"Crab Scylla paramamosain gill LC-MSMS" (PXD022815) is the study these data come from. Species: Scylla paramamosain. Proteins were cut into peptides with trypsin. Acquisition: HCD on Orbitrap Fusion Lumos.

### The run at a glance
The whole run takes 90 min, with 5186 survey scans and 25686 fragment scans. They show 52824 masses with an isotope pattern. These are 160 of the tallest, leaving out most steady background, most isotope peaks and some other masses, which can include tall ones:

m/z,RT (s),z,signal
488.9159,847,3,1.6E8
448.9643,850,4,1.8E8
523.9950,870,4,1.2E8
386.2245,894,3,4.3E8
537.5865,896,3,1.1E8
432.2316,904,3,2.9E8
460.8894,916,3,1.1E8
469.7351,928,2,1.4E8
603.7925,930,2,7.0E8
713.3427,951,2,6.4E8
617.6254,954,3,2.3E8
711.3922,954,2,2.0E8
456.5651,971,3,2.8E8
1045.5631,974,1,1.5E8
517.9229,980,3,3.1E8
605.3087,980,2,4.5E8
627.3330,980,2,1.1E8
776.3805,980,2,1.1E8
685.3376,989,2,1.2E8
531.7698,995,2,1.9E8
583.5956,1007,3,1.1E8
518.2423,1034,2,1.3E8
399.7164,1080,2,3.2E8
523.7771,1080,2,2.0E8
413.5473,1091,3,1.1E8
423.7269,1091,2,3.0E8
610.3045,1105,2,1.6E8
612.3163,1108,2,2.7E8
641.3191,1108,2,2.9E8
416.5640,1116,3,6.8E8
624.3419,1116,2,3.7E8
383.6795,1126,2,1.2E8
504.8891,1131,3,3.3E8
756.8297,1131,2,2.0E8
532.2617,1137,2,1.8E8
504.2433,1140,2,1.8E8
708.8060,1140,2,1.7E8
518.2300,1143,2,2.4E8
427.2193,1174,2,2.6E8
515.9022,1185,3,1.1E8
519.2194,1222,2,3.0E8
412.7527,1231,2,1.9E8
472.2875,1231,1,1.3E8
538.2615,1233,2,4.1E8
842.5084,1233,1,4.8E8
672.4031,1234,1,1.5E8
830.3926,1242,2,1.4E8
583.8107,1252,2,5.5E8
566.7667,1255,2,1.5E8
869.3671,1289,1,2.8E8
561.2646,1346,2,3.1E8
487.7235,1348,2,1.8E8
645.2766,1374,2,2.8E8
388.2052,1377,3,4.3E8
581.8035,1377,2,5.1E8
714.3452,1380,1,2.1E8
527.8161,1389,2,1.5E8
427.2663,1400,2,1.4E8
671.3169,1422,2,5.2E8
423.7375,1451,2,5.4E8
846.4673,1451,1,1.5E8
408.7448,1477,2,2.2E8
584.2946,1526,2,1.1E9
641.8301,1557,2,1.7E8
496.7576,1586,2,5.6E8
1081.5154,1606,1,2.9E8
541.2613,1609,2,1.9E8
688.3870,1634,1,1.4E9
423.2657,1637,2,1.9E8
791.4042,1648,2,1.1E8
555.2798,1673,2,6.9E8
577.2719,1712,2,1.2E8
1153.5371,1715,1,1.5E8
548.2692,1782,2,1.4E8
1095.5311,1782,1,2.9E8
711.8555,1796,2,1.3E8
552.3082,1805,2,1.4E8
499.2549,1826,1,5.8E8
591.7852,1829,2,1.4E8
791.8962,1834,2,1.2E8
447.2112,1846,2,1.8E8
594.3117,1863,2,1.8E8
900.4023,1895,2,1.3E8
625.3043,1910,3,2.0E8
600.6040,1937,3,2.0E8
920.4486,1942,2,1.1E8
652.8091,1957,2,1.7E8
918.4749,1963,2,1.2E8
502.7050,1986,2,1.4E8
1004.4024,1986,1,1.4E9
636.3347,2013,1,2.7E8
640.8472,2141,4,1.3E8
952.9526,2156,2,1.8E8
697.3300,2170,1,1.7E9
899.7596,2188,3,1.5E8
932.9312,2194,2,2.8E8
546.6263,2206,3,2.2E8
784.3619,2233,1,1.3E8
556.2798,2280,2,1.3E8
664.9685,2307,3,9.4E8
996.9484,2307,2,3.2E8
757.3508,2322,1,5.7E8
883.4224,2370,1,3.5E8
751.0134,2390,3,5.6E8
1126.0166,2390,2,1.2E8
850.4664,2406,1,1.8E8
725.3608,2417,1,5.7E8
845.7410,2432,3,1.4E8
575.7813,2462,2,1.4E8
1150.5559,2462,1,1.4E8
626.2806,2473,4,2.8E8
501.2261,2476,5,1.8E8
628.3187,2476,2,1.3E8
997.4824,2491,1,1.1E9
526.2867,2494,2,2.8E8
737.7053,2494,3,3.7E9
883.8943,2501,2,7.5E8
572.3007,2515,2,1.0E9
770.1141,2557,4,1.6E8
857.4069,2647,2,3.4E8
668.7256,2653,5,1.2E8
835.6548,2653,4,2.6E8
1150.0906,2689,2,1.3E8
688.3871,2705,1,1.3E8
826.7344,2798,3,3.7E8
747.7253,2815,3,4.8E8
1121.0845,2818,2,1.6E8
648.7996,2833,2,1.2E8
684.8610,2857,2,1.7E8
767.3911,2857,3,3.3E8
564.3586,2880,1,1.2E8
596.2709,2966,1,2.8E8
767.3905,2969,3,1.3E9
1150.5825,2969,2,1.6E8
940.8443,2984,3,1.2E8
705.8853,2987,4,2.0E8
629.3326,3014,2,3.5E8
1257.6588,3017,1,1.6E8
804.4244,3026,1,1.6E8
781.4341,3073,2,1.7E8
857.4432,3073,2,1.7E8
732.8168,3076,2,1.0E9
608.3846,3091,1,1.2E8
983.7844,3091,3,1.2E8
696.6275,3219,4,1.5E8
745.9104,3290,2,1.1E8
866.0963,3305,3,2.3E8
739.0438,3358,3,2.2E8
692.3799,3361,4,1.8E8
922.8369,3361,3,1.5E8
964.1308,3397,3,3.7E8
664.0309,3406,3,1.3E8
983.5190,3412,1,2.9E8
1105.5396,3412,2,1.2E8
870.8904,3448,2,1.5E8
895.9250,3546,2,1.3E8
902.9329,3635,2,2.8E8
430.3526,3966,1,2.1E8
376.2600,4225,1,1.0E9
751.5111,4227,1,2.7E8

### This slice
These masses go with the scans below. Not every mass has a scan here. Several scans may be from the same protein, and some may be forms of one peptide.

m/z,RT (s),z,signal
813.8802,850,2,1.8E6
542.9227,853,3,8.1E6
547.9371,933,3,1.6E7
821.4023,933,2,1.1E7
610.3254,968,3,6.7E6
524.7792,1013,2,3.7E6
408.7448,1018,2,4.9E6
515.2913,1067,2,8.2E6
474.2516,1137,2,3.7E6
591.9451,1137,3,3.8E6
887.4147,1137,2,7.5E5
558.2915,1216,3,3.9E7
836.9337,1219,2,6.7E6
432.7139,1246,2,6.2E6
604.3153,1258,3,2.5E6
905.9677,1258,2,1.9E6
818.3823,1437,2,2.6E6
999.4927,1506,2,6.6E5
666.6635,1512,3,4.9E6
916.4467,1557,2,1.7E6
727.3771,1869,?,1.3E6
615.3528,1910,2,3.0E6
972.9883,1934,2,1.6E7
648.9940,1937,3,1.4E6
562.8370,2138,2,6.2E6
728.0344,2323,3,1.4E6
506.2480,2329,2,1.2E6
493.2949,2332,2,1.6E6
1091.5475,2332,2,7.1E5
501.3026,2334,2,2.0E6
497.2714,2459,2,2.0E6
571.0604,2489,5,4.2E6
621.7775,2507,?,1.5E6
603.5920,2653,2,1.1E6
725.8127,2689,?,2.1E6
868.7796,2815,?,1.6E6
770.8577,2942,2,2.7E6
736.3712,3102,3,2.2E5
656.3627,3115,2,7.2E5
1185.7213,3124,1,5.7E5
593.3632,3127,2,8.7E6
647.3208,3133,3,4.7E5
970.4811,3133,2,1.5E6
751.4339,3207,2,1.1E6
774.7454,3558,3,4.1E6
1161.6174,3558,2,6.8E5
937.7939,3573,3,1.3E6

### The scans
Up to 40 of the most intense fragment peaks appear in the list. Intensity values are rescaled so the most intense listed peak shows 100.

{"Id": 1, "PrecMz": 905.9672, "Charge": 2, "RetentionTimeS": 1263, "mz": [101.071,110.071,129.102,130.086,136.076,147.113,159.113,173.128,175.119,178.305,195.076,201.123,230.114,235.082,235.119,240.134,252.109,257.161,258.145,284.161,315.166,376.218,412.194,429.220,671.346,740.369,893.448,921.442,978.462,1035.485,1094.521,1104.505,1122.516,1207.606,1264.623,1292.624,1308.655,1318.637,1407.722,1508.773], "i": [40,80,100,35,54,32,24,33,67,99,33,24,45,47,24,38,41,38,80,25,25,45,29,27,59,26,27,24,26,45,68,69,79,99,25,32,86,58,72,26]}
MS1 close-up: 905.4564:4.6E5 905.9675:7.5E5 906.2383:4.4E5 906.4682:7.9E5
Proposed sequence: TGNRLESYGGSLTVTQK
Conf.: 0.99
Alternatives: none in contention
From: Basement membrane-specific heparan sulfate proteoglycan core protein (O3P69_003490, A0AAW0UMJ9)
Labelled peaks: y1-H2O at 129.10, y2-NH3 at 258.15, b11 at 1122.52, b11-H2O at 1104.51, a11 at 1094.52, b6 at 671.35, b13-H2O at 1318.64, Y immonium at 136.08, y3 at 376.22, b10 at 1035.49, Q immonium at 101.07, y2-H2O at 257.16, y1-NH3 at 130.09, y1 at 147.11, b4-NH3 at 412.19, b4 at 429.22, a8 at 893.45, b7-H2O at 740.37, b9 at 978.46, internal GGSL at 315.17, b8 at 921.44

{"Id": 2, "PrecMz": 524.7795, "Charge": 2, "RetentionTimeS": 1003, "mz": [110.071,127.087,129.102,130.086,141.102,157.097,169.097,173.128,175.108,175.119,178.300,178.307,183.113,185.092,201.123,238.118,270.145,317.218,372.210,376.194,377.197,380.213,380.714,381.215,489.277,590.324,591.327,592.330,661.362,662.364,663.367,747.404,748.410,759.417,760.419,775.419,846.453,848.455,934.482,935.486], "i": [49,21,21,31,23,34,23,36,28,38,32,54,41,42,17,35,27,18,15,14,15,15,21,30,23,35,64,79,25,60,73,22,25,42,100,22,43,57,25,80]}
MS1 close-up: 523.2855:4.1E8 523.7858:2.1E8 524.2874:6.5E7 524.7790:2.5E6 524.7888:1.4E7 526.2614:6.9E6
Proposed sequence: TTATEEVGLK
Conf.: 0.85
Alternatives: something else (0.15)
From: Basement membrane-specific heparan sulfate proteoglycan core protein (O3P69_003490, A0AAW0UMJ9)
Labelled peaks: y8 at 846.45, b2-H2O at 185.09, y1-NH3 at 130.09, a2 at 175.11, y7 at 775.42, y1-H2O at 129.10, y3 at 317.22

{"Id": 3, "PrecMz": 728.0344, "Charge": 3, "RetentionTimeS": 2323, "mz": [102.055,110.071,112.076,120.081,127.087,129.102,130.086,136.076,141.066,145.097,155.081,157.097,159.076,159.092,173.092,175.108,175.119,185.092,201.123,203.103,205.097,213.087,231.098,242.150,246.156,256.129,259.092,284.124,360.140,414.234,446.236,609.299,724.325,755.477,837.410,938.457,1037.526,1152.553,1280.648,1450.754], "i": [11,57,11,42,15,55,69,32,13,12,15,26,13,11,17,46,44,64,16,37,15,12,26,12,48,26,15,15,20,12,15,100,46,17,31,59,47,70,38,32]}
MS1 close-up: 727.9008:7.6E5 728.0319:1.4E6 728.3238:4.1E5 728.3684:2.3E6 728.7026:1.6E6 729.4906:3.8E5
Proposed sequence: TTATEEVGLKDVTLDYAEAR
Conf.: 0.99
Alternatives: none in contention
From: Basement membrane-specific heparan sulfate proteoglycan core protein (O3P69_003490, A0AAW0UMJ9)
Labelled peaks: y5 at 609.30, y10 at 1152.55, b2-H2O at 185.09, y8 at 938.46, internal VG-CO at 129.10, y2 at 246.16, y9 at 1037.53, y6 at 724.33, a2 at 175.11, y1 at 175.12, y11 at 1280.65, b2 at 203.10, Y immonium at 136.08, y13 at 1450.75, y7 at 837.41, internal TE at 231.10, b3-H2O at 256.13, internal VG at 157.10, internal TEE at 360.14, internal TA at 173.09, internal VT at 201.12, y4 at 446.24, internal EE at 259.09, internal TA-H2O at 155.08, internal TA-CO at 145.10, internal GLKD at 414.23, internal TE-H2O at 213.09, E immonium at 102.06

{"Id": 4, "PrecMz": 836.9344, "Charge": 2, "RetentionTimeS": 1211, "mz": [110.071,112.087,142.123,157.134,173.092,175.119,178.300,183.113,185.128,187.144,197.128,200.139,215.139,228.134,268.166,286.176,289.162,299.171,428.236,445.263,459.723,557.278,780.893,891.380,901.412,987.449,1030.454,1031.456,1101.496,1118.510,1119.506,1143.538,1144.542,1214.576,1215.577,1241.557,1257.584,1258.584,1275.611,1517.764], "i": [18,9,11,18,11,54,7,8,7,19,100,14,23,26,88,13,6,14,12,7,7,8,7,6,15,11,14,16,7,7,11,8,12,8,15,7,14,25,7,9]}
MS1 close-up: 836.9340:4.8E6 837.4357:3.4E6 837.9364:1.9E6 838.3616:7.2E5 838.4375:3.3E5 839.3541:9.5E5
Proposed sequence: LTAINLENTEENRR
Conf.: 0.90
Alternatives: none in contention
From: Fructose-bisphosphate aldolase (O3P69_001657, A0AAW0UYP4)
Labelled peaks: b2-H2O at 197.13, b3-H2O at 268.17, y1 at 175.12, internal IN at 228.13, b2 at 215.14, a2 at 187.14, internal AI-CO at 157.13, y8-NH3 M+1 at 1031.46, y7-NH3 at 901.41, y10-NH3 at 1257.58, y8-NH3 at 1030.45, internal IN-CO at 200.14, internal AIN at 299.17, b3 at 286.18, y3-NH3 at 428.24, internal TA at 173.09, R-NH3 immonium at 112.09, y4-NH3 at 557.28, y9-NH3 at 1143.54, y3 at 445.26, y7^2 at 459.72, internal AI at 185.13

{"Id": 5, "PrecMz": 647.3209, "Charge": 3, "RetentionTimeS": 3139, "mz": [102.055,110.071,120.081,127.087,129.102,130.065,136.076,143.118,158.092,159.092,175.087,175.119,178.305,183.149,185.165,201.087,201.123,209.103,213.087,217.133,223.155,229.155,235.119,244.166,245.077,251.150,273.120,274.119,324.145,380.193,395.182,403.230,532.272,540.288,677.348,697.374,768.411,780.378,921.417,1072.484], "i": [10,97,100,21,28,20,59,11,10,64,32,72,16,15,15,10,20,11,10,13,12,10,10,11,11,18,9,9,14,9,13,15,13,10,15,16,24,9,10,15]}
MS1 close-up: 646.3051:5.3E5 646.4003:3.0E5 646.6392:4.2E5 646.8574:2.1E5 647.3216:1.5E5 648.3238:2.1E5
Proposed sequence: QETISVPLYEQYWQR
Conf.: 0.60
Alternatives: something else (0.40)
From: Basement membrane-specific heparan sulfate proteoglycan core protein (O3P69_003490, A0AAW0UMJ9), if the peptide is right
Labelled peaks: y1 at 175.12, W immonium at 159.09, Y immonium at 136.08, y7 at 1072.48, E immonium at 102.06, y1-NH3 at 158.09, y5 at 780.38

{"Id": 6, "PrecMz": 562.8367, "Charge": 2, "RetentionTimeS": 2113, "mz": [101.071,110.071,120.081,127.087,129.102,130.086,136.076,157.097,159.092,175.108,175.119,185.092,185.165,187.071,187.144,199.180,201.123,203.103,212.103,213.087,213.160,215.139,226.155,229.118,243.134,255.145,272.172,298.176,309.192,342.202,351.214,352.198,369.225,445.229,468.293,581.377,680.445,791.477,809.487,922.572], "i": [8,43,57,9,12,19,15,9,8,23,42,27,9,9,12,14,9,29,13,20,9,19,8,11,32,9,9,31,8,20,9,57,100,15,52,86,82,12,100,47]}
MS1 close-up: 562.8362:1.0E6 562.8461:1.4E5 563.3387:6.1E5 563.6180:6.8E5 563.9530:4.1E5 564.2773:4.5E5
Proposed sequence: TTIEVLVPPR
Conf.: 0.99
Alternatives: none in contention
From: Basement membrane-specific heparan sulfate proteoglycan core protein (O3P69_003490, A0AAW0UMJ9)
Labelled peaks: y7 at 809.49, y3 at 369.23, y5 at 581.38, y6 at 680.45, y3-NH3 at 352.20, y4 at 468.29, y8 at 922.57, y1 at 175.12, internal IE at 243.13, b3-H2O at 298.18, b2 at 203.10, b2-H2O at 185.09, a2 at 175.11, internal IEV at 342.20, internal TI at 215.14, b4 at 445.23, internal TI-CO at 187.14, y7-H2O at 791.48, internal EV at 229.12, y2-NH3 at 255.15, internal VL at 213.16, y2 at 272.17, y3-H2O at 351.21, internal EV-CO at 201.12, internal VL-CO at 185.17

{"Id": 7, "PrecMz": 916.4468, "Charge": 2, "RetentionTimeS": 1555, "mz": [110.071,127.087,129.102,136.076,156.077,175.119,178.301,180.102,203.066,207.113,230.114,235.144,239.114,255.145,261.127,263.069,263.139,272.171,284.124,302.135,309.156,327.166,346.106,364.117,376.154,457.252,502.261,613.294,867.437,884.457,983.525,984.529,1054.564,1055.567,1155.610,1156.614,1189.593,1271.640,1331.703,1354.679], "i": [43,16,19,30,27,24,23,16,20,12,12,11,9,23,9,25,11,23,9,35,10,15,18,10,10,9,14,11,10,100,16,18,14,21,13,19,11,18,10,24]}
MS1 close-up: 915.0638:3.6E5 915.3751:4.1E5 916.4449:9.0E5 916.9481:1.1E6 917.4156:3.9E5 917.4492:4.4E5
Proposed sequence: SDVIM[Oxidation]DTAVPTQTGQPR
Conf.: 0.99
Alternatives: none in contention
From: Basement membrane-specific heparan sulfate proteoglycan core protein (O3P69_003490, A0AAW0UMJ9)
Labelled peaks: y8 at 884.46, b3 at 302.14, y1 at 175.12, y2 at 272.17, y2-NH3 at 255.15, b2 at 203.07, y9 M+1 at 984.53, internal M[Oxidation]DT-H2O at 346.11, y9 at 983.53, internal PTQ at 327.17, y10 at 1054.56, y11 at 1155.61, internal PTQTGQ at 613.29, internal M[Oxidation]DT at 364.12, internal PTQ-H2O at 309.16, y8-NH3 at 867.44, internal IM[Oxidation]D at 376.15, b3-H2O at 284.12, y4 at 457.25

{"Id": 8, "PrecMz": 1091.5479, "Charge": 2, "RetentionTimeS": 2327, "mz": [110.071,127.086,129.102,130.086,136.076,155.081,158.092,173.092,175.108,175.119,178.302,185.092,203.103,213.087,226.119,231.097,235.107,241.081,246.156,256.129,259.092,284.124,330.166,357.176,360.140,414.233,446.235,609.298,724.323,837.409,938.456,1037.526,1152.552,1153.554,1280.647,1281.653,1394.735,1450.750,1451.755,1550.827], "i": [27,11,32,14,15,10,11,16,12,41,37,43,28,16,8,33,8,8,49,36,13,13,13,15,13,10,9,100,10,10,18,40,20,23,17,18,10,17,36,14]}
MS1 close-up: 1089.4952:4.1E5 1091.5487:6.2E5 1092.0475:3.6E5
Same neutral mass as scan 3, at another charge and at about the same time. Shared peaks include that scan's y5, y6, y7, y8, y9, y10, y11 and y13.
Proposed sequence: TTATEEVGLKDVTLDYAEAR
Conf.: 0.99
Alternatives: none in contention
From: Basement membrane-specific heparan sulfate proteoglycan core protein (O3P69_003490, A0AAW0UMJ9)
Labelled peaks: y5 at 609.30, y2 at 246.16, b2-H2O at 185.09, y1 at 175.12, y9 at 1037.53, b3-H2O at 256.13, internal TE at 231.10, b2 at 203.10, y10 M+1 at 1153.55, y10 at 1152.55, y8 at 938.46, y11 M+1 at 1281.65, y11 at 1280.65, y13 at 1450.75, internal TA at 173.09, internal TE-H2O at 213.09, b4-H2O at 357.18, Y immonium at 136.08, internal TEE at 360.14, internal TLD at 330.17, internal EE at 259.09, a2 at 175.11, y1-NH3 at 158.09, y7 at 837.41, internal GLKD at 414.23, internal TA-H2O at 155.08, y6 at 724.32, y4 at 446.24, internal EE-H2O at 241.08, internal YA at 235.11

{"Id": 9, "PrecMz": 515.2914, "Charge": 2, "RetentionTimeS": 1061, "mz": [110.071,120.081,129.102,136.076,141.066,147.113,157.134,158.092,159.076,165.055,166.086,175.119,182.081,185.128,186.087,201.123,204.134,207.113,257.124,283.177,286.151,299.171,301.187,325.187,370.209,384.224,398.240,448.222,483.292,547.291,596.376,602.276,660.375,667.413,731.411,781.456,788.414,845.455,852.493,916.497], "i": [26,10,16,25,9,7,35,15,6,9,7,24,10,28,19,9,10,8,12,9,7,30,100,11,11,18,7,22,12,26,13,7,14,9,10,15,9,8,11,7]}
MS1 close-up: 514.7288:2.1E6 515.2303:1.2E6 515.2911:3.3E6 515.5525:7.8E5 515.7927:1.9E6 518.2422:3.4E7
Proposed sequence: IANAIVM[Oxidation]PGK
Conf.: 0.99
Alternatives: none in contention
From: Fructose-bisphosphate aldolase (O3P69_001657, A0AAW0UYP4)
Labelled peaks: y3 at 301.19, a2 at 157.13, b3 at 299.17, b2 at 185.13, y5 at 547.29, y4 at 448.22, internal AN at 186.09, y4-CH4SO at 384.22, y1-H2O at 129.10, y8-CH4SO at 781.46, internal AN-CO at 158.09, y6 at 660.38, y6-CH4SO at 596.38, b5 at 483.29, internal ANA at 257.12, b4 at 370.21, y9-CH4SO at 852.49, y7 at 731.41, y2 at 204.13, y7-CH4SO at 667.41, y3-H2O at 283.18, y8 at 845.46, internal NAIV at 398.24, y1 at 147.11, y9 at 916.50

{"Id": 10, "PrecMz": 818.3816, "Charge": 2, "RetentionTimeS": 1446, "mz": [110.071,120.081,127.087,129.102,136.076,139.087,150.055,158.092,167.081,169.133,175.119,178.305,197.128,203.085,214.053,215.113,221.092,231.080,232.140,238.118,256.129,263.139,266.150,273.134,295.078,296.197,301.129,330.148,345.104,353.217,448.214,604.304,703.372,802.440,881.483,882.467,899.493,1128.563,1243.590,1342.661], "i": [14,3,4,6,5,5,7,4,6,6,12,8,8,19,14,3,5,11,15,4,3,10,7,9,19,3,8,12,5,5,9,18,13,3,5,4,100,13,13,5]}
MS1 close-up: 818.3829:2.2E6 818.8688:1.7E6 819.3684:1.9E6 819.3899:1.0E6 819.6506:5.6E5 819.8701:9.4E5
Proposed sequence: M[Oxidation]M[Oxidation]VNGGDPVVGVSEGR
Conf.: 0.90
Alternatives: none in contention
From: Basement membrane-specific heparan sulfate proteoglycan core protein (O3P69_003490, A0AAW0UMJ9)
Labelled peaks: y9 at 899.49, b2 at 295.08, y6 at 604.30, y2 at 232.14, y7 at 703.37, y12 at 1128.56, b3-CH4SO at 330.15, y1 at 175.12, b2-CH4SO at 231.08, y4 at 448.21, internal PV at 197.13, internal PV-CO at 169.13, internal PVVG at 353.22, y9-H2O at 881.48, y1-NH3 at 158.09, y9-NH3 at 882.47, internal PVV at 296.20, y8 at 802.44, y2-NH3 at 215.11

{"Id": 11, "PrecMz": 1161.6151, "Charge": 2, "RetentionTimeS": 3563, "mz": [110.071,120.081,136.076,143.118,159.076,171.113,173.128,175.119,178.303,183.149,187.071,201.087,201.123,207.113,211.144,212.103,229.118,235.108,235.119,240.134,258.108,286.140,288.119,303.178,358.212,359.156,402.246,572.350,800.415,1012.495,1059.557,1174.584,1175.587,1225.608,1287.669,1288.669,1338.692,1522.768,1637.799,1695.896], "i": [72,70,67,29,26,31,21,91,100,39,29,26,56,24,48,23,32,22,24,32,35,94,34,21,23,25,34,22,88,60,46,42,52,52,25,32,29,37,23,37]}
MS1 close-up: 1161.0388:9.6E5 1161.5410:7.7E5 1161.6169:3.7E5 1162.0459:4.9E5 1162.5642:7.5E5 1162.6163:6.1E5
Proposed sequence: GLDLVEPLFLGGVPDFQNVHR
Conf.: 0.90
Alternatives: none in contention
From: Basement membrane-specific heparan sulfate proteoglycan core protein (O3P69_003490, A0AAW0UMJ9)
Labelled peaks: b3 at 286.14, y1 at 175.12, y6 at 800.42, H immonium at 110.07, F immonium at 120.08, y8 at 1012.50, y11 at 1225.61, y15 at 1695.90, b2 at 171.11, y12 at 1338.69, a2 at 143.12, internal PLF at 358.21

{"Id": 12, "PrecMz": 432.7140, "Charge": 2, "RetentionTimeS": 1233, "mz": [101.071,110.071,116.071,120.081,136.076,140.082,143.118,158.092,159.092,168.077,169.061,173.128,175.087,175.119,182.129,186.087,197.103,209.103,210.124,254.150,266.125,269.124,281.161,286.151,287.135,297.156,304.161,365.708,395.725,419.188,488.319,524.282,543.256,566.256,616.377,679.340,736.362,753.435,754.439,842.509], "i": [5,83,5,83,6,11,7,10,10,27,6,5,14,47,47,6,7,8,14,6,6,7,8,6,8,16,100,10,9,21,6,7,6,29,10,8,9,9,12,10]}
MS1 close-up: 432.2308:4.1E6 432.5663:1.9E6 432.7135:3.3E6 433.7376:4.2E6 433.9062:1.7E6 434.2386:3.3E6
Proposed sequence: QGIFDER
Conf.: 0.99
Alternatives: none in contention
From: Basement membrane-specific heparan sulfate proteoglycan core protein (O3P69_003490, A0AAW0UMJ9)
Labelled peaks: y2 at 304.16, F immonium at 120.08, y1 at 175.12, y4 at 566.26, b2-H2O at 168.08, y3 at 419.19, a2 at 158.09, y6 at 736.36, y2-NH3 at 287.14, b3-H2O at 281.16, y5 at 679.34, b2 at 186.09, y2-H2O at 286.15, b5-H2O at 543.26, b2-NH3 at 169.06, a1 at 101.07

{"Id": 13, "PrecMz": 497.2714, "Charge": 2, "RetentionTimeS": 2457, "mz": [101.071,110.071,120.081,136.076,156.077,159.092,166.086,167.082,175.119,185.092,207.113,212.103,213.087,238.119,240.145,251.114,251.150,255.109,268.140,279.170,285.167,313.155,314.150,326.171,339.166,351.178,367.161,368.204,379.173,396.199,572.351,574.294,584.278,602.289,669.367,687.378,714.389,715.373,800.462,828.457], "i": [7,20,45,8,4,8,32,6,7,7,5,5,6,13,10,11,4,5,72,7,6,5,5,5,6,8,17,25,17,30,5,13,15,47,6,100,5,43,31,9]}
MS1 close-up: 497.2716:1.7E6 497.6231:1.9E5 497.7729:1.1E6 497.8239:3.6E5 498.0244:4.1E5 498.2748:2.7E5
Proposed sequence: DRVSGSILF
Conf.: 0.65
Alternatives: something else (0.35)
From: Basement membrane-specific heparan sulfate proteoglycan core protein (O3P69_003490, A0AAW0UMJ9), if the peptide is right
Labelled peaks: a7 at 687.38, b6 at 602.29, F immonium at 120.08, b7 at 715.37, y1 at 166.09, a8 at 800.46, b6-H2O at 584.28, a6 at 574.29, b8 at 828.46, y2 at 279.17, b2-NH3 at 255.11

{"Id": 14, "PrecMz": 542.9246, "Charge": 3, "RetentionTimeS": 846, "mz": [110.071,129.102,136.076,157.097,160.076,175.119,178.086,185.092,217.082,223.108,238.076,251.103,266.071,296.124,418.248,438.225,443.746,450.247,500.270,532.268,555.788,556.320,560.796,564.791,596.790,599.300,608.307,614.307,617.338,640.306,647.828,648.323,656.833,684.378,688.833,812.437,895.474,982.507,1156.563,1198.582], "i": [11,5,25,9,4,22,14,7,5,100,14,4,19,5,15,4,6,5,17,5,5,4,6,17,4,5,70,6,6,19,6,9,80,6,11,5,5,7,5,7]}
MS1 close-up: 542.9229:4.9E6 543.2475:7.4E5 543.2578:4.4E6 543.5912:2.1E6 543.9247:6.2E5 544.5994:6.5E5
Proposed sequence: SYPSESM[Oxidation]QQELRR
Conf.: 0.85
Alternatives: something else (0.15)
From: Fructose-bisphosphate aldolase (O3P69_001657, A0AAW0UYP4)
Labelled peaks: a2 at 223.11, y11-CH4SO^2 at 656.83, y10-CH4SO^2 at 608.31, Y immonium at 136.08, y1 at 175.12, y10^2 at 640.31, y9-CH4SO^2 at 564.79, y8-CH4SO^2 at 500.27, y11^2 at 688.83, y5-NH3 at 684.38, y6-NH3 at 812.44, y8^2 at 532.27, b2 at 251.10, y4-NH3 at 556.32, y9^2 at 596.79

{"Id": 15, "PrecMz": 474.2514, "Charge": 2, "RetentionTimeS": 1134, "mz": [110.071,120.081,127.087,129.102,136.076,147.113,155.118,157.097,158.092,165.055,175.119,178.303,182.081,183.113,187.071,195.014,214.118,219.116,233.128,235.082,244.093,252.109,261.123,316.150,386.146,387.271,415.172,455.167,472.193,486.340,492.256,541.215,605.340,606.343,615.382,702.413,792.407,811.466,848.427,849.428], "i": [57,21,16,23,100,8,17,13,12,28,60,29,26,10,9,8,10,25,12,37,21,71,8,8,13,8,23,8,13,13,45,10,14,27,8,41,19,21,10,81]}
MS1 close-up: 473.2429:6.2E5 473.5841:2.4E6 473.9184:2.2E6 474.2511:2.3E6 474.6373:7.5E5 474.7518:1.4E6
Proposed sequence: VGGELPYGR
Conf.: 0.99
Alternatives: none in contention
From: Basement membrane-specific heparan sulfate proteoglycan core protein (O3P69_003490, A0AAW0UMJ9)
Labelled peaks: Y immonium at 136.08, y1 at 175.12, y4 at 492.26, a2 at 129.10, internal GGE at 244.09, y5 at 605.34, b2 at 157.10, y1-NH3 at 158.09, b3 at 214.12, y8 at 848.43

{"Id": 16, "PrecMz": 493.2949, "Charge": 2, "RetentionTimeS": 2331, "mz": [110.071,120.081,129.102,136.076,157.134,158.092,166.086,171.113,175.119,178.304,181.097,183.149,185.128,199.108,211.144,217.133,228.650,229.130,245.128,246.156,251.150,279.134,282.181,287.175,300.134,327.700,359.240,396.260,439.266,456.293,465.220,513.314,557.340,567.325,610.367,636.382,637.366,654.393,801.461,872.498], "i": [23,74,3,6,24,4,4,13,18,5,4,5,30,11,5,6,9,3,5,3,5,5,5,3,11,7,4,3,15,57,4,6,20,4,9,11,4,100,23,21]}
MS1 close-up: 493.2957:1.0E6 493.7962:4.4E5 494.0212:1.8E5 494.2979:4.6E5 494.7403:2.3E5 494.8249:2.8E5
Proposed sequence: IAFPTPLAR
Conf.: 0.99
Alternatives: none in contention
From: Basement membrane-specific heparan sulfate proteoglycan core protein (O3P69_003490, A0AAW0UMJ9)
Labelled peaks: y6 at 654.39, F immonium at 120.08, y4 at 456.29, b2 at 185.13, a2 at 157.13, y7 at 801.46, y8 at 872.50, y5 at 557.34, y1 at 175.12, y4-NH3 at 439.27, internal PT-CO at 171.11, internal PT at 199.11, y6-H2O at 636.38, y4^2 at 228.65, y6^2 at 327.70, internal FP-CO at 217.13, internal PL-CO at 183.15, internal PLA at 282.18, internal PL at 211.14, internal FP at 245.13, internal PT-H2O at 181.10, y3 at 359.24, y6-NH3 at 637.37, y1-NH3 at 158.09, y2-NH3 at 229.13, y2 at 246.16

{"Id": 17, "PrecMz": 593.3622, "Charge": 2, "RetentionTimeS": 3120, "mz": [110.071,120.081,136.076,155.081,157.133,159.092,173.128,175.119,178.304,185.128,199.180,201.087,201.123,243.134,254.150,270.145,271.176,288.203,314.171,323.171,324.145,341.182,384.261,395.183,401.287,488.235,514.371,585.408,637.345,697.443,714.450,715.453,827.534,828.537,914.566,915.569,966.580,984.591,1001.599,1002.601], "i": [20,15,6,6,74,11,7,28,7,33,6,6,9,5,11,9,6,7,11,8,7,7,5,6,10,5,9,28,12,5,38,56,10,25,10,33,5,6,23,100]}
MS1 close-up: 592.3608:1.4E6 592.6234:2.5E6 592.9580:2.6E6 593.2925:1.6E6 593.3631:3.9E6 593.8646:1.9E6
Proposed sequence: ALSSIEAILIR
Conf.: 0.99
Alternatives: none in contention
From: Basement membrane-specific heparan sulfate proteoglycan core protein (O3P69_003490, A0AAW0UMJ9)
Labelled peaks: a2 at 157.13, y6 at 714.45, b2 at 185.13, y5 at 585.41, y1 at 175.12, y9 at 1001.60, internal IEA at 314.17, b3-H2O at 254.15, y8 at 914.57, y7 at 827.53, y3 at 401.29, y4 at 514.37, internal LS at 201.12, y2 at 288.20, b4-H2O at 341.18, internal LS-CO at 173.13, y2-NH3 at 271.18, internal EA at 201.09, internal IE at 243.13, y3-NH3 at 384.26

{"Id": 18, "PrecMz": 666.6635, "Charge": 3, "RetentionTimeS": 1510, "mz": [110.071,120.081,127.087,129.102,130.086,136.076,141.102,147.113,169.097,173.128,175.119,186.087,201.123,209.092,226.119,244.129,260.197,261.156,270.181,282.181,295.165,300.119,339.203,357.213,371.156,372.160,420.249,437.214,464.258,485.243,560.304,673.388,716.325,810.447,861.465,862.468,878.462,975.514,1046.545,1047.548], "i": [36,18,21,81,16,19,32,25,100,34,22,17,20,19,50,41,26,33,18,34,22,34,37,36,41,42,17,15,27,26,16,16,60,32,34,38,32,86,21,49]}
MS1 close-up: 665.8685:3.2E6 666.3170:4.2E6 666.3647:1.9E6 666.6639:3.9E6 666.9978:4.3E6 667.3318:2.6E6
Proposed sequence: LSGGQSEEEATVHLDAINK
Conf.: 0.90
Alternatives: none in contention
From: Fructose-bisphosphate aldolase (O3P69_001657, A0AAW0UYP4)
Labelled peaks: y1-H2O at 129.10, y2-NH3 at 244.13, y3-NH3 at 357.21, H immonium at 110.07, a2 at 173.13, y2 at 261.16, y7 at 810.45, y1 at 147.11, b2 at 201.12, y5 at 560.30, y1-NH3 at 130.09, y6 at 673.39, internal HLDA at 437.21

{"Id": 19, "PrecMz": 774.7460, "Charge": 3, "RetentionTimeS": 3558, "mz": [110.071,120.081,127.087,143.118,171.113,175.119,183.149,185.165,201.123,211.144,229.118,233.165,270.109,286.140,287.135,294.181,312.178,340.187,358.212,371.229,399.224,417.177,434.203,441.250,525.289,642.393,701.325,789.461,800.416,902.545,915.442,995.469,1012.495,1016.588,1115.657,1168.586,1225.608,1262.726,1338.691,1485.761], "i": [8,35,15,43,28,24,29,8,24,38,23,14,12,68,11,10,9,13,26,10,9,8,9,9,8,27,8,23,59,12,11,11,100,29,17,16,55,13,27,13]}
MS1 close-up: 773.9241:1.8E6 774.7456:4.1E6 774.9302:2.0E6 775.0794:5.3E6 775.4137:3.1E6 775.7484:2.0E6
The same neutral mass as scan 11, in a different charge state and at about the same time. The peaks in common include scan 11's b2, b3, y1, y6, y8, y11 and y12.
Proposed sequence: GLDLVEPLFLGGVPDFQNVHR
Conf.: 0.99
Alternatives: none in contention
From: Basement membrane-specific heparan sulfate proteoglycan core protein (O3P69_003490, A0AAW0UMJ9)
Labelled peaks: y8 at 1012.50, b3 at 286.14, y6 at 800.42, y11 at 1225.61, a2 at 143.12, internal PL at 211.14, F immonium at 120.08, internal PL-CO at 183.15, b2 at 171.11, y12 at 1338.69, internal PLF at 358.21, y1 at 175.12, internal LD-CO at 201.12, internal LD at 229.12, y10 at 1168.59, internal EPL at 340.19, y13 at 1485.76, y7 at 915.44, y8-NH3 at 995.47, a4 at 371.23, y2 at 312.18, b4 at 399.22, y4 at 525.29, H immonium at 110.07, internal PDFQNV at 701.33

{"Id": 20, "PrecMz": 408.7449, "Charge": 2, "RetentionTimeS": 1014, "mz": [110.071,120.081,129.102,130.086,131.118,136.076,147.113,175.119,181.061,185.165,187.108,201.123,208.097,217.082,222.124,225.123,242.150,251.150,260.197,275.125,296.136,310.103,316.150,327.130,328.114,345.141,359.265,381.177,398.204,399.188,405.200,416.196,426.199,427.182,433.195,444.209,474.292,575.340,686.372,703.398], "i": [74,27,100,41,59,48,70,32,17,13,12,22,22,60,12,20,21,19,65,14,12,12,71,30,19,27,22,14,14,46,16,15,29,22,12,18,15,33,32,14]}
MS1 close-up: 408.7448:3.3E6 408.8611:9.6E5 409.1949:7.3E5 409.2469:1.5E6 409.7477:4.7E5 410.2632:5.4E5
Proposed sequence: LQTDVIK
Conf.: 0.99
Alternatives: none in contention
From: Basement membrane-specific heparan sulfate proteoglycan core protein (O3P69_003490, A0AAW0UMJ9)
Labelled peaks: y1-H2O at 129.10, internal TDV at 316.15, y1 at 147.11, y2 at 260.20, y1-NH3 at 130.09, y5 at 575.34, y6-NH3 at 686.37, internal QTD-H2O at 327.13, internal QTD at 345.14, y3 at 359.27, b2 at 242.15, b2-NH3 at 225.12, internal QTDV at 444.21, y4 at 474.29, y6 at 703.40

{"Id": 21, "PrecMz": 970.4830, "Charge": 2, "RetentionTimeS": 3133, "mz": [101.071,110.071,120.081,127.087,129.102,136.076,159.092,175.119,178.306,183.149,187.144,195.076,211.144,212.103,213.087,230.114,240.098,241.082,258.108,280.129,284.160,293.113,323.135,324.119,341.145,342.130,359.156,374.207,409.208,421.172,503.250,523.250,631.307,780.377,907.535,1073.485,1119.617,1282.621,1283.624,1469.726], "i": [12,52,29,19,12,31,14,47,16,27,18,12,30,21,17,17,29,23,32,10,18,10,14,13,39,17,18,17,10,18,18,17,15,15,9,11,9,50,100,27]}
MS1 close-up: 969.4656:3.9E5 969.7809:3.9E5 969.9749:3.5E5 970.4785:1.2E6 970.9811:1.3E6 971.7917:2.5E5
Proposed sequence: QETISVPLYEQYWQR
Conf.: 0.90
Alternatives: none in contention
From: Basement membrane-specific heparan sulfate proteoglycan core protein (O3P69_003490, A0AAW0UMJ9)
Labelled peaks: y9 at 1282.62, y1 at 175.12, b3-H2O at 341.15, b2 at 258.11, Y immonium at 136.08, b2-H2O at 240.10, b2-NH3 at 241.08, internal PLYE at 503.25, b3 at 359.16, internal YEQ at 421.17, internal SVP at 284.16, b3-NH3 at 342.13, internal PLY at 374.21, a2 at 230.11, y5 at 780.38, internal PLYEQ at 631.31, W immonium at 159.09, a1 at 101.07

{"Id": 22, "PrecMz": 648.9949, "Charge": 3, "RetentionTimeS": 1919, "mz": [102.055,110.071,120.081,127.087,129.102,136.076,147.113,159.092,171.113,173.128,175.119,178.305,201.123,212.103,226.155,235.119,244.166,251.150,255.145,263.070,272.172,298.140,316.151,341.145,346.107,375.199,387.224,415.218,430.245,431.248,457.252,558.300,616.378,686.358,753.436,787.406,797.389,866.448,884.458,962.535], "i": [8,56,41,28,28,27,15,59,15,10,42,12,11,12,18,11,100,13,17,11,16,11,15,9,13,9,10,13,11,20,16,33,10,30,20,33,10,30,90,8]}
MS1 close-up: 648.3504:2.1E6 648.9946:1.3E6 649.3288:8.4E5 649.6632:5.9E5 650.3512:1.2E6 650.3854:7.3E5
Relative to scan 7, the neutral mass is about 113.08 Da heavier. Shared peaks include that scan's y1, y2, y4 and y8. Moved by the same mass: that scan's b2 to 316.15 (b3 here), b3 to 415.22 (b4 here).
Proposed sequence: LSDVIM[Oxidation]DTAVPTQTGQPR
Conf.: 0.99
Alternatives: none in contention
From: Basement membrane-specific heparan sulfate proteoglycan core protein (O3P69_003490, A0AAW0UMJ9)
Labelled peaks: y8 at 884.46, y1 at 175.12, y7 at 787.41, y5 at 558.30, y6 at 686.36, y8-H2O at 866.45, y2-NH3 at 255.15, y2 at 272.17, y4 at 457.25, b3 at 316.15, b4 at 415.22, b2 at 201.12, b3-H2O at 298.14, a2 at 173.13, a4 at 387.22

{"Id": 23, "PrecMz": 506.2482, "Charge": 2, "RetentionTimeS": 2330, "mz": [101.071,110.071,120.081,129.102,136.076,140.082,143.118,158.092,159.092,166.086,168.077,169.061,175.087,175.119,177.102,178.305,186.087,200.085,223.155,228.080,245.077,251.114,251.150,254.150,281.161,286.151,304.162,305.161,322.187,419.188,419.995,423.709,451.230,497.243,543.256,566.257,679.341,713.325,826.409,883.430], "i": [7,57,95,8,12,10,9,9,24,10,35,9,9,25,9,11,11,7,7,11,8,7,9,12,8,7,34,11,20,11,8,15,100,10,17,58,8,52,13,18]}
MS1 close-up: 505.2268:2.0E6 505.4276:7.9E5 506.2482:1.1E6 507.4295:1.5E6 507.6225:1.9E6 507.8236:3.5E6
Against scan 12, the neutral mass is about 147.07 Da heavier. Shared peaks include that scan's b2. Shifted by that mass: that scan's y1 to 322.19 (y2 here), y2 to 451.23 (y3 here), y3 to 566.26 (y4 here), y4 to 713.33 (y5 here), y5 to 826.41 (y6 here).
Proposed sequence: QGIFDERF
Conf.: 0.99
Alternatives: none in contention
From: Basement membrane-specific heparan sulfate proteoglycan core protein (O3P69_003490, A0AAW0UMJ9)
Labelled peaks: y3 at 451.23, F immonium at 120.08, y4 at 566.26, y5 at 713.33, b2-H2O at 168.08, y2 at 322.19, y7 at 883.43, b5-H2O at 543.26, b7^2 at 423.71, y6 at 826.41, b2 at 186.09, y2-NH3 at 305.16, prec-H2O^2 at 497.24, y1 at 166.09, b2-NH3 at 169.06, a2 at 158.09, b3-H2O at 281.16, internal DE at 245.08, a1 at 101.07, internal ER at 286.15

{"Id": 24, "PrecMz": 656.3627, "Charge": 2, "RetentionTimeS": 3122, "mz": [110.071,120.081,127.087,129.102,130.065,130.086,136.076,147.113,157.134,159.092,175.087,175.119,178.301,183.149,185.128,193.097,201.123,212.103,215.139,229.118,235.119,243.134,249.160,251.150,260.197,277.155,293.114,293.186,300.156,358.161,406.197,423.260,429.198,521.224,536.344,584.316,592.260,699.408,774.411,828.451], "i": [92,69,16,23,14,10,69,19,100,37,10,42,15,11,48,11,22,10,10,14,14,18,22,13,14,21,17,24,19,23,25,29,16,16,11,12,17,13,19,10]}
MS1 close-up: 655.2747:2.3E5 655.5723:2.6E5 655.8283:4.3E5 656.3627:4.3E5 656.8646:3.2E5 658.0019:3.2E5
Proposed sequence: ALADLEYIYIK
Conf.: 0.99
Alternatives: none in contention
From: Basement membrane-specific heparan sulfate proteoglycan core protein (O3P69_003490, A0AAW0UMJ9)
Labelled peaks: a2 at 157.13, Y immonium at 136.08, b2 at 185.13, y3 at 423.26, internal LEY at 406.20, y1-H2O at 129.10, internal DLE at 358.16, y1 at 147.11, internal LAD at 300.16, internal DLEY at 521.22, internal ADLE at 429.20, y2 at 260.20, y5 at 699.41, y4 at 536.34, y6 at 828.45, y1-NH3 at 130.09

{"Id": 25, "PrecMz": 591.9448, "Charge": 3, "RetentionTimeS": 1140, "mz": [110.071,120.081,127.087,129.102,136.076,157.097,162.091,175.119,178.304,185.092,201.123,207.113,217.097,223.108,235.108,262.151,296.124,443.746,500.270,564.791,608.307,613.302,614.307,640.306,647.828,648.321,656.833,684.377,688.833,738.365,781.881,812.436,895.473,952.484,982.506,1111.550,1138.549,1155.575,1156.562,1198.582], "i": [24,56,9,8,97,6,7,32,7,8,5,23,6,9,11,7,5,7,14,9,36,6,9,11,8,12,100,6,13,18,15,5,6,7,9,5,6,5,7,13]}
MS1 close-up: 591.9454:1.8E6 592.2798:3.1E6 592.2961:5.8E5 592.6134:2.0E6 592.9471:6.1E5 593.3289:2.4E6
Compared with scan 14, the neutral mass is about 147.06 Da heavier. Shared peaks include scan 14's y1, y10^2 and y11^2.
Proposed sequence: FSYPSESM[Oxidation]QQELRR
Conf.: 0.90
Alternatives: none in contention
From: Fructose-bisphosphate aldolase (O3P69_001657, A0AAW0UYP4)
Labelled peaks: y11-CH4SO^2 at 656.83, Y immonium at 136.08, F immonium at 120.08, y10-CH4SO^2 at 608.31, y1 at 175.12, a2 at 207.11, y11^2 at 688.83, y10^2 at 640.31, b2 at 235.11, internal PS at 185.09, b2-H2O at 217.10, internal PS-CO at 157.10, y5-NH3 at 684.38, y6-NH3 at 812.44

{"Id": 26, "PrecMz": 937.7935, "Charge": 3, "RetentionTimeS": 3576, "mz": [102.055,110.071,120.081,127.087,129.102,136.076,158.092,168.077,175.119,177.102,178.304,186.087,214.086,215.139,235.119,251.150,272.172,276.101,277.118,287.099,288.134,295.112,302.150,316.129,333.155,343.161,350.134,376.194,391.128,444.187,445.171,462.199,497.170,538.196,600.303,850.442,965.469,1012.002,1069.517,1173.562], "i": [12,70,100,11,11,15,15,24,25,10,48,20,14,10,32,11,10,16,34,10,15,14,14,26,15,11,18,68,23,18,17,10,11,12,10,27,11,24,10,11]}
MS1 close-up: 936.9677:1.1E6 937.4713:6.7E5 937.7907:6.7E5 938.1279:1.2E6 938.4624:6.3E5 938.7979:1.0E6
Proposed sequence: QGFEIVDGNLQNFIRDDLFVDSNR
Conf.: 0.90
Alternatives: none in contention
From: Basement membrane-specific heparan sulfate proteoglycan core protein (O3P69_003490, A0AAW0UMJ9)
Labelled peaks: F immonium at 120.08, y3 at 376.19, internal FE at 277.12, y7 at 850.44, b3-NH3 at 316.13, y1 at 175.12, y17^2 at 1012.00, b2-H2O at 168.08, b2 at 186.09, b4-H2O at 444.19, b4-NH3 at 445.17, b3 at 333.16, a2 at 158.09, E immonium at 102.06, y8 at 965.47, internal DGN at 287.10, b4 at 462.20, y18^2 at 1069.52

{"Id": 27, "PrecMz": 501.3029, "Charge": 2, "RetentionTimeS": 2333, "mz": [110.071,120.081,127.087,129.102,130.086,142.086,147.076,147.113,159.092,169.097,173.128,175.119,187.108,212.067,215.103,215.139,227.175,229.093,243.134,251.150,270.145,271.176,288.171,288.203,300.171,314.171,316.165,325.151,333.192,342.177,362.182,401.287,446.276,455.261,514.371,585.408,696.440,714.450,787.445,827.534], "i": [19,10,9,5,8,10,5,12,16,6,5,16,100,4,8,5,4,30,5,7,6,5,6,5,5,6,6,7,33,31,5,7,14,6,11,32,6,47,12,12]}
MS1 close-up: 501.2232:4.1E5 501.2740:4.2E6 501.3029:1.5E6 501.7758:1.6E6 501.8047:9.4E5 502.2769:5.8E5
Compared with scan 17, this peptide measures about 184.12 Da lighter. The peaks in common include scan 17's y1, y2, y3, y4, y5, y6 and y7.
Proposed sequence: SSIEAILIR
Conf.: 0.99
Alternatives: none in contention
From: Basement membrane-specific heparan sulfate proteoglycan core protein (O3P69_003490, A0AAW0UMJ9)
Labelled peaks: y6 at 714.45, y5 at 585.41, y1 at 175.12, y7 at 827.53, y4 at 514.37, y3 at 401.29, internal IEA at 314.17, y6-H2O at 696.44, b3-H2O at 270.15, a2 at 147.08, y2-NH3 at 271.18, y2 at 288.20

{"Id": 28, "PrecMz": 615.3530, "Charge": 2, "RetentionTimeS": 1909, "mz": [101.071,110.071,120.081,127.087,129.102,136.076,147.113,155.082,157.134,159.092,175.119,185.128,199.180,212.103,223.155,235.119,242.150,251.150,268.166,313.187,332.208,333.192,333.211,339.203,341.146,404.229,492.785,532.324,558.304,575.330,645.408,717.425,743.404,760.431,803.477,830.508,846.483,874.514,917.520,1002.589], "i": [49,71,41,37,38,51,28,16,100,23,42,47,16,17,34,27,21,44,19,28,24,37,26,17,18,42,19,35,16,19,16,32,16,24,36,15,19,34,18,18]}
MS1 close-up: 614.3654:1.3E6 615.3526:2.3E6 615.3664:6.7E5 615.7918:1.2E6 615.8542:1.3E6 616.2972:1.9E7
Proposed sequence: ALQASAIK[Carbamyl]AWK
Conf.: 0.75
Alternatives: something else (0.25)
From: Fructose-bisphosphate aldolase (O3P69_001657, A0AAW0UYP4), if the peptide is right
Labelled peaks: a2 at 157.13, Q immonium at 101.07, b2 at 185.13, y3 at 404.23, y1-H2O at 129.10, y2 at 333.19, b3 at 313.19, y1 at 147.11, W immonium at 159.09, y7 at 846.48, y4 at 575.33, y8 at 917.52, y4-NH3 at 558.30

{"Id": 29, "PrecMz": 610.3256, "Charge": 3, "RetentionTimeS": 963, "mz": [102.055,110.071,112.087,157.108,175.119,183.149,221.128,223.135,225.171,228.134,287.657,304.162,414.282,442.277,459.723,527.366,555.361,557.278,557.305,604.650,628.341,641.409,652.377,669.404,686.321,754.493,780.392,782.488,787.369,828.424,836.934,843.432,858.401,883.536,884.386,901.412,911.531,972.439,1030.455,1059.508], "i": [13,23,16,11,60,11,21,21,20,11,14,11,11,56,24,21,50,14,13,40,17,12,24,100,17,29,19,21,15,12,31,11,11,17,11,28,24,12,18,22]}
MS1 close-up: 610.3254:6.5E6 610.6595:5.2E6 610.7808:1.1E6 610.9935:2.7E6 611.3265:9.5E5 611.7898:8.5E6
Compared with scan 4, this peptide measures about 156.10 Da heavier. Recurring here: scan 4's y1 and y7^2. Shifted by that mass: that scan's b3 to 442.28 (b4 here).
Proposed sequence: RLTAINLENTEENRR
Conf.: 0.99
Alternatives: none in contention
From: Fructose-bisphosphate aldolase (O3P69_001657, A0AAW0UYP4)
Labelled peaks: b6 at 669.40, y1 at 175.12, b4 at 442.28, b5 at 555.36, prec-NH3^3 at 604.65, y14^2 at 836.93, a7 at 754.49, y7-NH3 at 901.41, b6-NH3 at 652.38, b8 at 911.53, y7^2 at 459.72, a5 at 527.37, b7 at 782.49, y3^2 at 223.14, y13^2 at 780.39, y8-NH3 at 1030.46, a8 at 883.54, b11^2 at 628.34, y5-NH3 at 686.32, R-NH3 immonium at 112.09, y6-NH3 at 787.37, y4^2 at 287.66, y4-NH3 at 557.28, E immonium at 102.06, y14-NH3^2 at 828.42, a6 at 641.41, internal IN at 228.13, y1-H2O at 157.11, a4 at 414.28

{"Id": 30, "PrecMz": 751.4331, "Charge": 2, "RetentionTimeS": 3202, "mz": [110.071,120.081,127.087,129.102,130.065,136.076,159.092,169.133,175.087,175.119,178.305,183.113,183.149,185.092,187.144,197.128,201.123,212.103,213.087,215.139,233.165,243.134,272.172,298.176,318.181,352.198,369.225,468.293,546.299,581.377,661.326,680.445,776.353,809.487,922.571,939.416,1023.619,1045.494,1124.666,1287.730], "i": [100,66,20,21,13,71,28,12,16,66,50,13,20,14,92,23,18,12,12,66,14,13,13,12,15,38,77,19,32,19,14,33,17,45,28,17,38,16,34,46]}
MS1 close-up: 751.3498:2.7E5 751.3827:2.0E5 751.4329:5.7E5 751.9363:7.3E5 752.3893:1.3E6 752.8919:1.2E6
Relative to scan 6, this peptide measures about 377.19 Da heavier. Shared peaks include scan 6's y1, y2, y3, y4, y5, y6, y7 and y8.
Proposed sequence: TIYTTIEVLVPPR
Conf.: 0.99
Alternatives: none in contention
From: Basement membrane-specific heparan sulfate proteoglycan core protein (O3P69_003490, A0AAW0UMJ9)
Labelled peaks: a2 at 187.14, y3 at 369.23, Y immonium at 136.08, y1 at 175.12, b2 at 215.14, y11 at 1287.73, y7 at 809.49, y3-NH3 at 352.20, y9 at 1023.62, y10 at 1124.67, y6 at 680.45, y8 at 922.57, b2-H2O at 197.13, y5 at 581.38, y4 at 468.29, y2 at 272.17, internal IE at 243.13

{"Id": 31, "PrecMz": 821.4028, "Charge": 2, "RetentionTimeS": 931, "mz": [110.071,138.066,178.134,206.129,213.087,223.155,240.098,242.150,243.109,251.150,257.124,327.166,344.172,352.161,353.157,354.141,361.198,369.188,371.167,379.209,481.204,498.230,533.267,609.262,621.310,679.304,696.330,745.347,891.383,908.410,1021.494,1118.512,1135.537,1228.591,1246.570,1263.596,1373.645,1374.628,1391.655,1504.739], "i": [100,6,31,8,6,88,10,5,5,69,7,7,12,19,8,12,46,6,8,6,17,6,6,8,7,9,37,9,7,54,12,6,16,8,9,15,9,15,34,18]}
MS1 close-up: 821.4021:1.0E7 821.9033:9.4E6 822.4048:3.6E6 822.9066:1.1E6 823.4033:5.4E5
Proposed sequence: HLQQNIPDREQTY
Conf.: 0.99
Alternatives: none in contention
From: Basement membrane-specific heparan sulfate proteoglycan core protein (O3P69_003490, A0AAW0UMJ9)
Labelled peaks: H immonium at 110.07, a2 at 223.16, b2 at 251.15, y7 at 908.41, b3-H2O at 361.20, y5 at 696.33, y11 at 1391.66, y12 at 1504.74, y9 at 1135.54, y11-NH3 at 1374.63, y10 at 1263.60, y8 at 1021.49, y10-NH3 at 1246.57, y5-NH3 at 679.30, y11-H2O at 1373.65, internal QQN at 371.17, b5 at 621.31, y7-NH3 at 891.38, internal QQ at 257.12, internal PDRE at 498.23, internal PDR at 369.19, y9-NH3 at 1118.51, b3 at 379.21, internal PD at 213.09, internal LQ at 242.15, internal QN at 243.11

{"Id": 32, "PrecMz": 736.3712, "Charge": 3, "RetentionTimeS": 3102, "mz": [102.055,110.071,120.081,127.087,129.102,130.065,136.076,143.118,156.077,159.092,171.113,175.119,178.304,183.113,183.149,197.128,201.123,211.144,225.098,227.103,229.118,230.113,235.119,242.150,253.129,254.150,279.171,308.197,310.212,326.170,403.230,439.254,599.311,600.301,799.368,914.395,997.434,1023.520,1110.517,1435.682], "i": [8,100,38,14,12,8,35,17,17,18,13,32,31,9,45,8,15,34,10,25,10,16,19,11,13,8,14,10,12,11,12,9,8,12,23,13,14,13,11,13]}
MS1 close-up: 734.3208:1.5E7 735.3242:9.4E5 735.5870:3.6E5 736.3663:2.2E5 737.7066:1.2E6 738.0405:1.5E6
Proposed sequence: GLVPIVEPEVLM[Oxidation]DGSHDLDR
Conf.: 0.85
Alternatives: something else (0.15)
From: Fructose-bisphosphate aldolase (O3P69_001657, A0AAW0UYP4)
Labelled peaks: H immonium at 110.07, y1 at 175.12, y7 at 799.37, a2 at 143.12, y9-CH4SO at 997.43, y13-CH4SO at 1435.68, b2 at 171.11, y8 at 914.40, y3 at 403.23, internal LVP at 310.21, y10-CH4SO at 1110.52, internal VEP at 326.17, internal PIVE at 439.25, E immonium at 102.06

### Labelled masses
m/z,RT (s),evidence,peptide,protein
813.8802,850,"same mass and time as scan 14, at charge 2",SYPSESM[Oxidation]QQELRR,Fructose-bisphosphate aldolase (A0AAW0UYP4)
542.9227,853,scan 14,SYPSESM[Oxidation]QQELRR,Fructose-bisphosphate aldolase (A0AAW0UYP4)
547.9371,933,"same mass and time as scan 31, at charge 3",HLQQNIPDREQTY,Basement membrane-specific heparan sulfate proteoglycan core protein (A0AAW0UMJ9)
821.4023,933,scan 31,HLQQNIPDREQTY,Basement membrane-specific heparan sulfate proteoglycan core protein (A0AAW0UMJ9)
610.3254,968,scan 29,RLTAINLENTEENRR,Fructose-bisphosphate aldolase (A0AAW0UYP4)
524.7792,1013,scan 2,TTATEEVGLK,Basement membrane-specific heparan sulfate proteoglycan core protein (A0AAW0UMJ9)
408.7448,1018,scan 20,LQTDVIK,Basement membrane-specific heparan sulfate proteoglycan core protein (A0AAW0UMJ9)
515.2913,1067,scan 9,IANAIVM[Oxidation]PGK,Fructose-bisphosphate aldolase (A0AAW0UYP4)
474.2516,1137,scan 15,VGGELPYGR,Basement membrane-specific heparan sulfate proteoglycan core protein (A0AAW0UMJ9)
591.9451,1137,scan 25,FSYPSESM[Oxidation]QQELRR,Fructose-bisphosphate aldolase (A0AAW0UYP4)
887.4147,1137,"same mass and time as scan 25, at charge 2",FSYPSESM[Oxidation]QQELRR,Fructose-bisphosphate aldolase (A0AAW0UYP4)
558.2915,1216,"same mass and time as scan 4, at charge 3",LTAINLENTEENRR,Fructose-bisphosphate aldolase (A0AAW0UYP4)
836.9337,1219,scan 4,LTAINLENTEENRR,Fructose-bisphosphate aldolase (A0AAW0UYP4)
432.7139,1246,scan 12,QGIFDER,Basement membrane-specific heparan sulfate proteoglycan core protein (A0AAW0UMJ9)
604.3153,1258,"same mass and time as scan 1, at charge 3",TGNRLESYGGSLTVTQK,Basement membrane-specific heparan sulfate proteoglycan core protein (A0AAW0UMJ9)
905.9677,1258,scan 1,TGNRLESYGGSLTVTQK,Basement membrane-specific heparan sulfate proteoglycan core protein (A0AAW0UMJ9)
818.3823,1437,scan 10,M[Oxidation]M[Oxidation]VNGGDPVVGVSEGR,Basement membrane-specific heparan sulfate proteoglycan core protein (A0AAW0UMJ9)
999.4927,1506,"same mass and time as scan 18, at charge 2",LSGGQSEEEATVHLDAINK,Fructose-bisphosphate aldolase (A0AAW0UYP4)
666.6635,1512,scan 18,LSGGQSEEEATVHLDAINK,Fructose-bisphosphate aldolase (A0AAW0UYP4)
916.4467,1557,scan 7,SDVIM[Oxidation]DTAVPTQTGQPR,Basement membrane-specific heparan sulfate proteoglycan core protein (A0AAW0UMJ9)
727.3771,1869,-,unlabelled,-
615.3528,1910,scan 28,ALQASAIK[Carbamyl]AWK (uncertain),"Fructose-bisphosphate aldolase (A0AAW0UYP4), if the peptide is right"
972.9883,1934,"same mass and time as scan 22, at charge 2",LSDVIM[Oxidation]DTAVPTQTGQPR,Basement membrane-specific heparan sulfate proteoglycan core protein (A0AAW0UMJ9)
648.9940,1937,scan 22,LSDVIM[Oxidation]DTAVPTQTGQPR,Basement membrane-specific heparan sulfate proteoglycan core protein (A0AAW0UMJ9)
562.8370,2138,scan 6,TTIEVLVPPR,Basement membrane-specific heparan sulfate proteoglycan core protein (A0AAW0UMJ9)
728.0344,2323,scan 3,TTATEEVGLKDVTLDYAEAR,Basement membrane-specific heparan sulfate proteoglycan core protein (A0AAW0UMJ9)
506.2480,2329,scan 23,QGIFDERF,Basement membrane-specific heparan sulfate proteoglycan core protein (A0AAW0UMJ9)
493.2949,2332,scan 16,IAFPTPLAR,Basement membrane-specific heparan sulfate proteoglycan core protein (A0AAW0UMJ9)
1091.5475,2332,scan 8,TTATEEVGLKDVTLDYAEAR,Basement membrane-specific heparan sulfate proteoglycan core protein (A0AAW0UMJ9)
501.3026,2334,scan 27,SSIEAILIR,Basement membrane-specific heparan sulfate proteoglycan core protein (A0AAW0UMJ9)
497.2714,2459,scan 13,DRVSGSILF (uncertain),"Basement membrane-specific heparan sulfate proteoglycan core protein (A0AAW0UMJ9), if the peptide is right"
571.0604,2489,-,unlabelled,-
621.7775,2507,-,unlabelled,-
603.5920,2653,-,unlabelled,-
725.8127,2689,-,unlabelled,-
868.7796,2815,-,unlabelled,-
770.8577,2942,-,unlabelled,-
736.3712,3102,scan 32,GLVPIVEPEVLM[Oxidation]DGSHDLDR,Fructose-bisphosphate aldolase (A0AAW0UYP4)
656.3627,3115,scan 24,ALADLEYIYIK,Basement membrane-specific heparan sulfate proteoglycan core protein (A0AAW0UMJ9)
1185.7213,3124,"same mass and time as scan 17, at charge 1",ALSSIEAILIR,Basement membrane-specific heparan sulfate proteoglycan core protein (A0AAW0UMJ9)
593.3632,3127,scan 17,ALSSIEAILIR,Basement membrane-specific heparan sulfate proteoglycan core protein (A0AAW0UMJ9)
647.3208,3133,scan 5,QETISVPLYEQYWQR (uncertain),"Basement membrane-specific heparan sulfate proteoglycan core protein (A0AAW0UMJ9), if the peptide is right"
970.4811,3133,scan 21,QETISVPLYEQYWQR,Basement membrane-specific heparan sulfate proteoglycan core protein (A0AAW0UMJ9)
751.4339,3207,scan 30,TIYTTIEVLVPPR,Basement membrane-specific heparan sulfate proteoglycan core protein (A0AAW0UMJ9)
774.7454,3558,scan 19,GLDLVEPLFLGGVPDFQNVHR,Basement membrane-specific heparan sulfate proteoglycan core protein (A0AAW0UMJ9)
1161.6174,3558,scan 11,GLDLVEPLFLGGVPDFQNVHR,Basement membrane-specific heparan sulfate proteoglycan core protein (A0AAW0UMJ9)
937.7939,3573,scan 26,QGFEIVDGNLQNFIRDDLFVDSNR,Basement membrane-specific heparan sulfate proteoglycan core protein (A0AAW0UMJ9)

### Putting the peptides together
- Scans 1, 2, 3, 6, 7, 8, 10, 11, 12, 15, 16, 17, 19, 20, 21, 22, 23, 24, 26, 27, 30 and 31: 20 peptides of Basement membrane-specific heparan sulfate proteoglycan core protein (O3P69_003490, A0AAW0UMJ9). These scans cover residues 424-447, 529-543, 557-567, 571-590, 769-775, 810-826, 858-870, 894-904, 916-933, 1056-1064, 1669-1681, 1927-1934, 2124-2139, 2142-2162 and 2290-2298 of its 2735 residues. Scans 5 and 13 may belong here too.
- Scans 4, 9, 14, 18, 25, 29 and 32: 7 peptides of Fructose-bisphosphate aldolase (O3P69_001657, A0AAW0UYP4). These scans cover residues 5-28, 43-57, 182-201 and 271-289 of its 363 residues. Scan 28 may belong here too.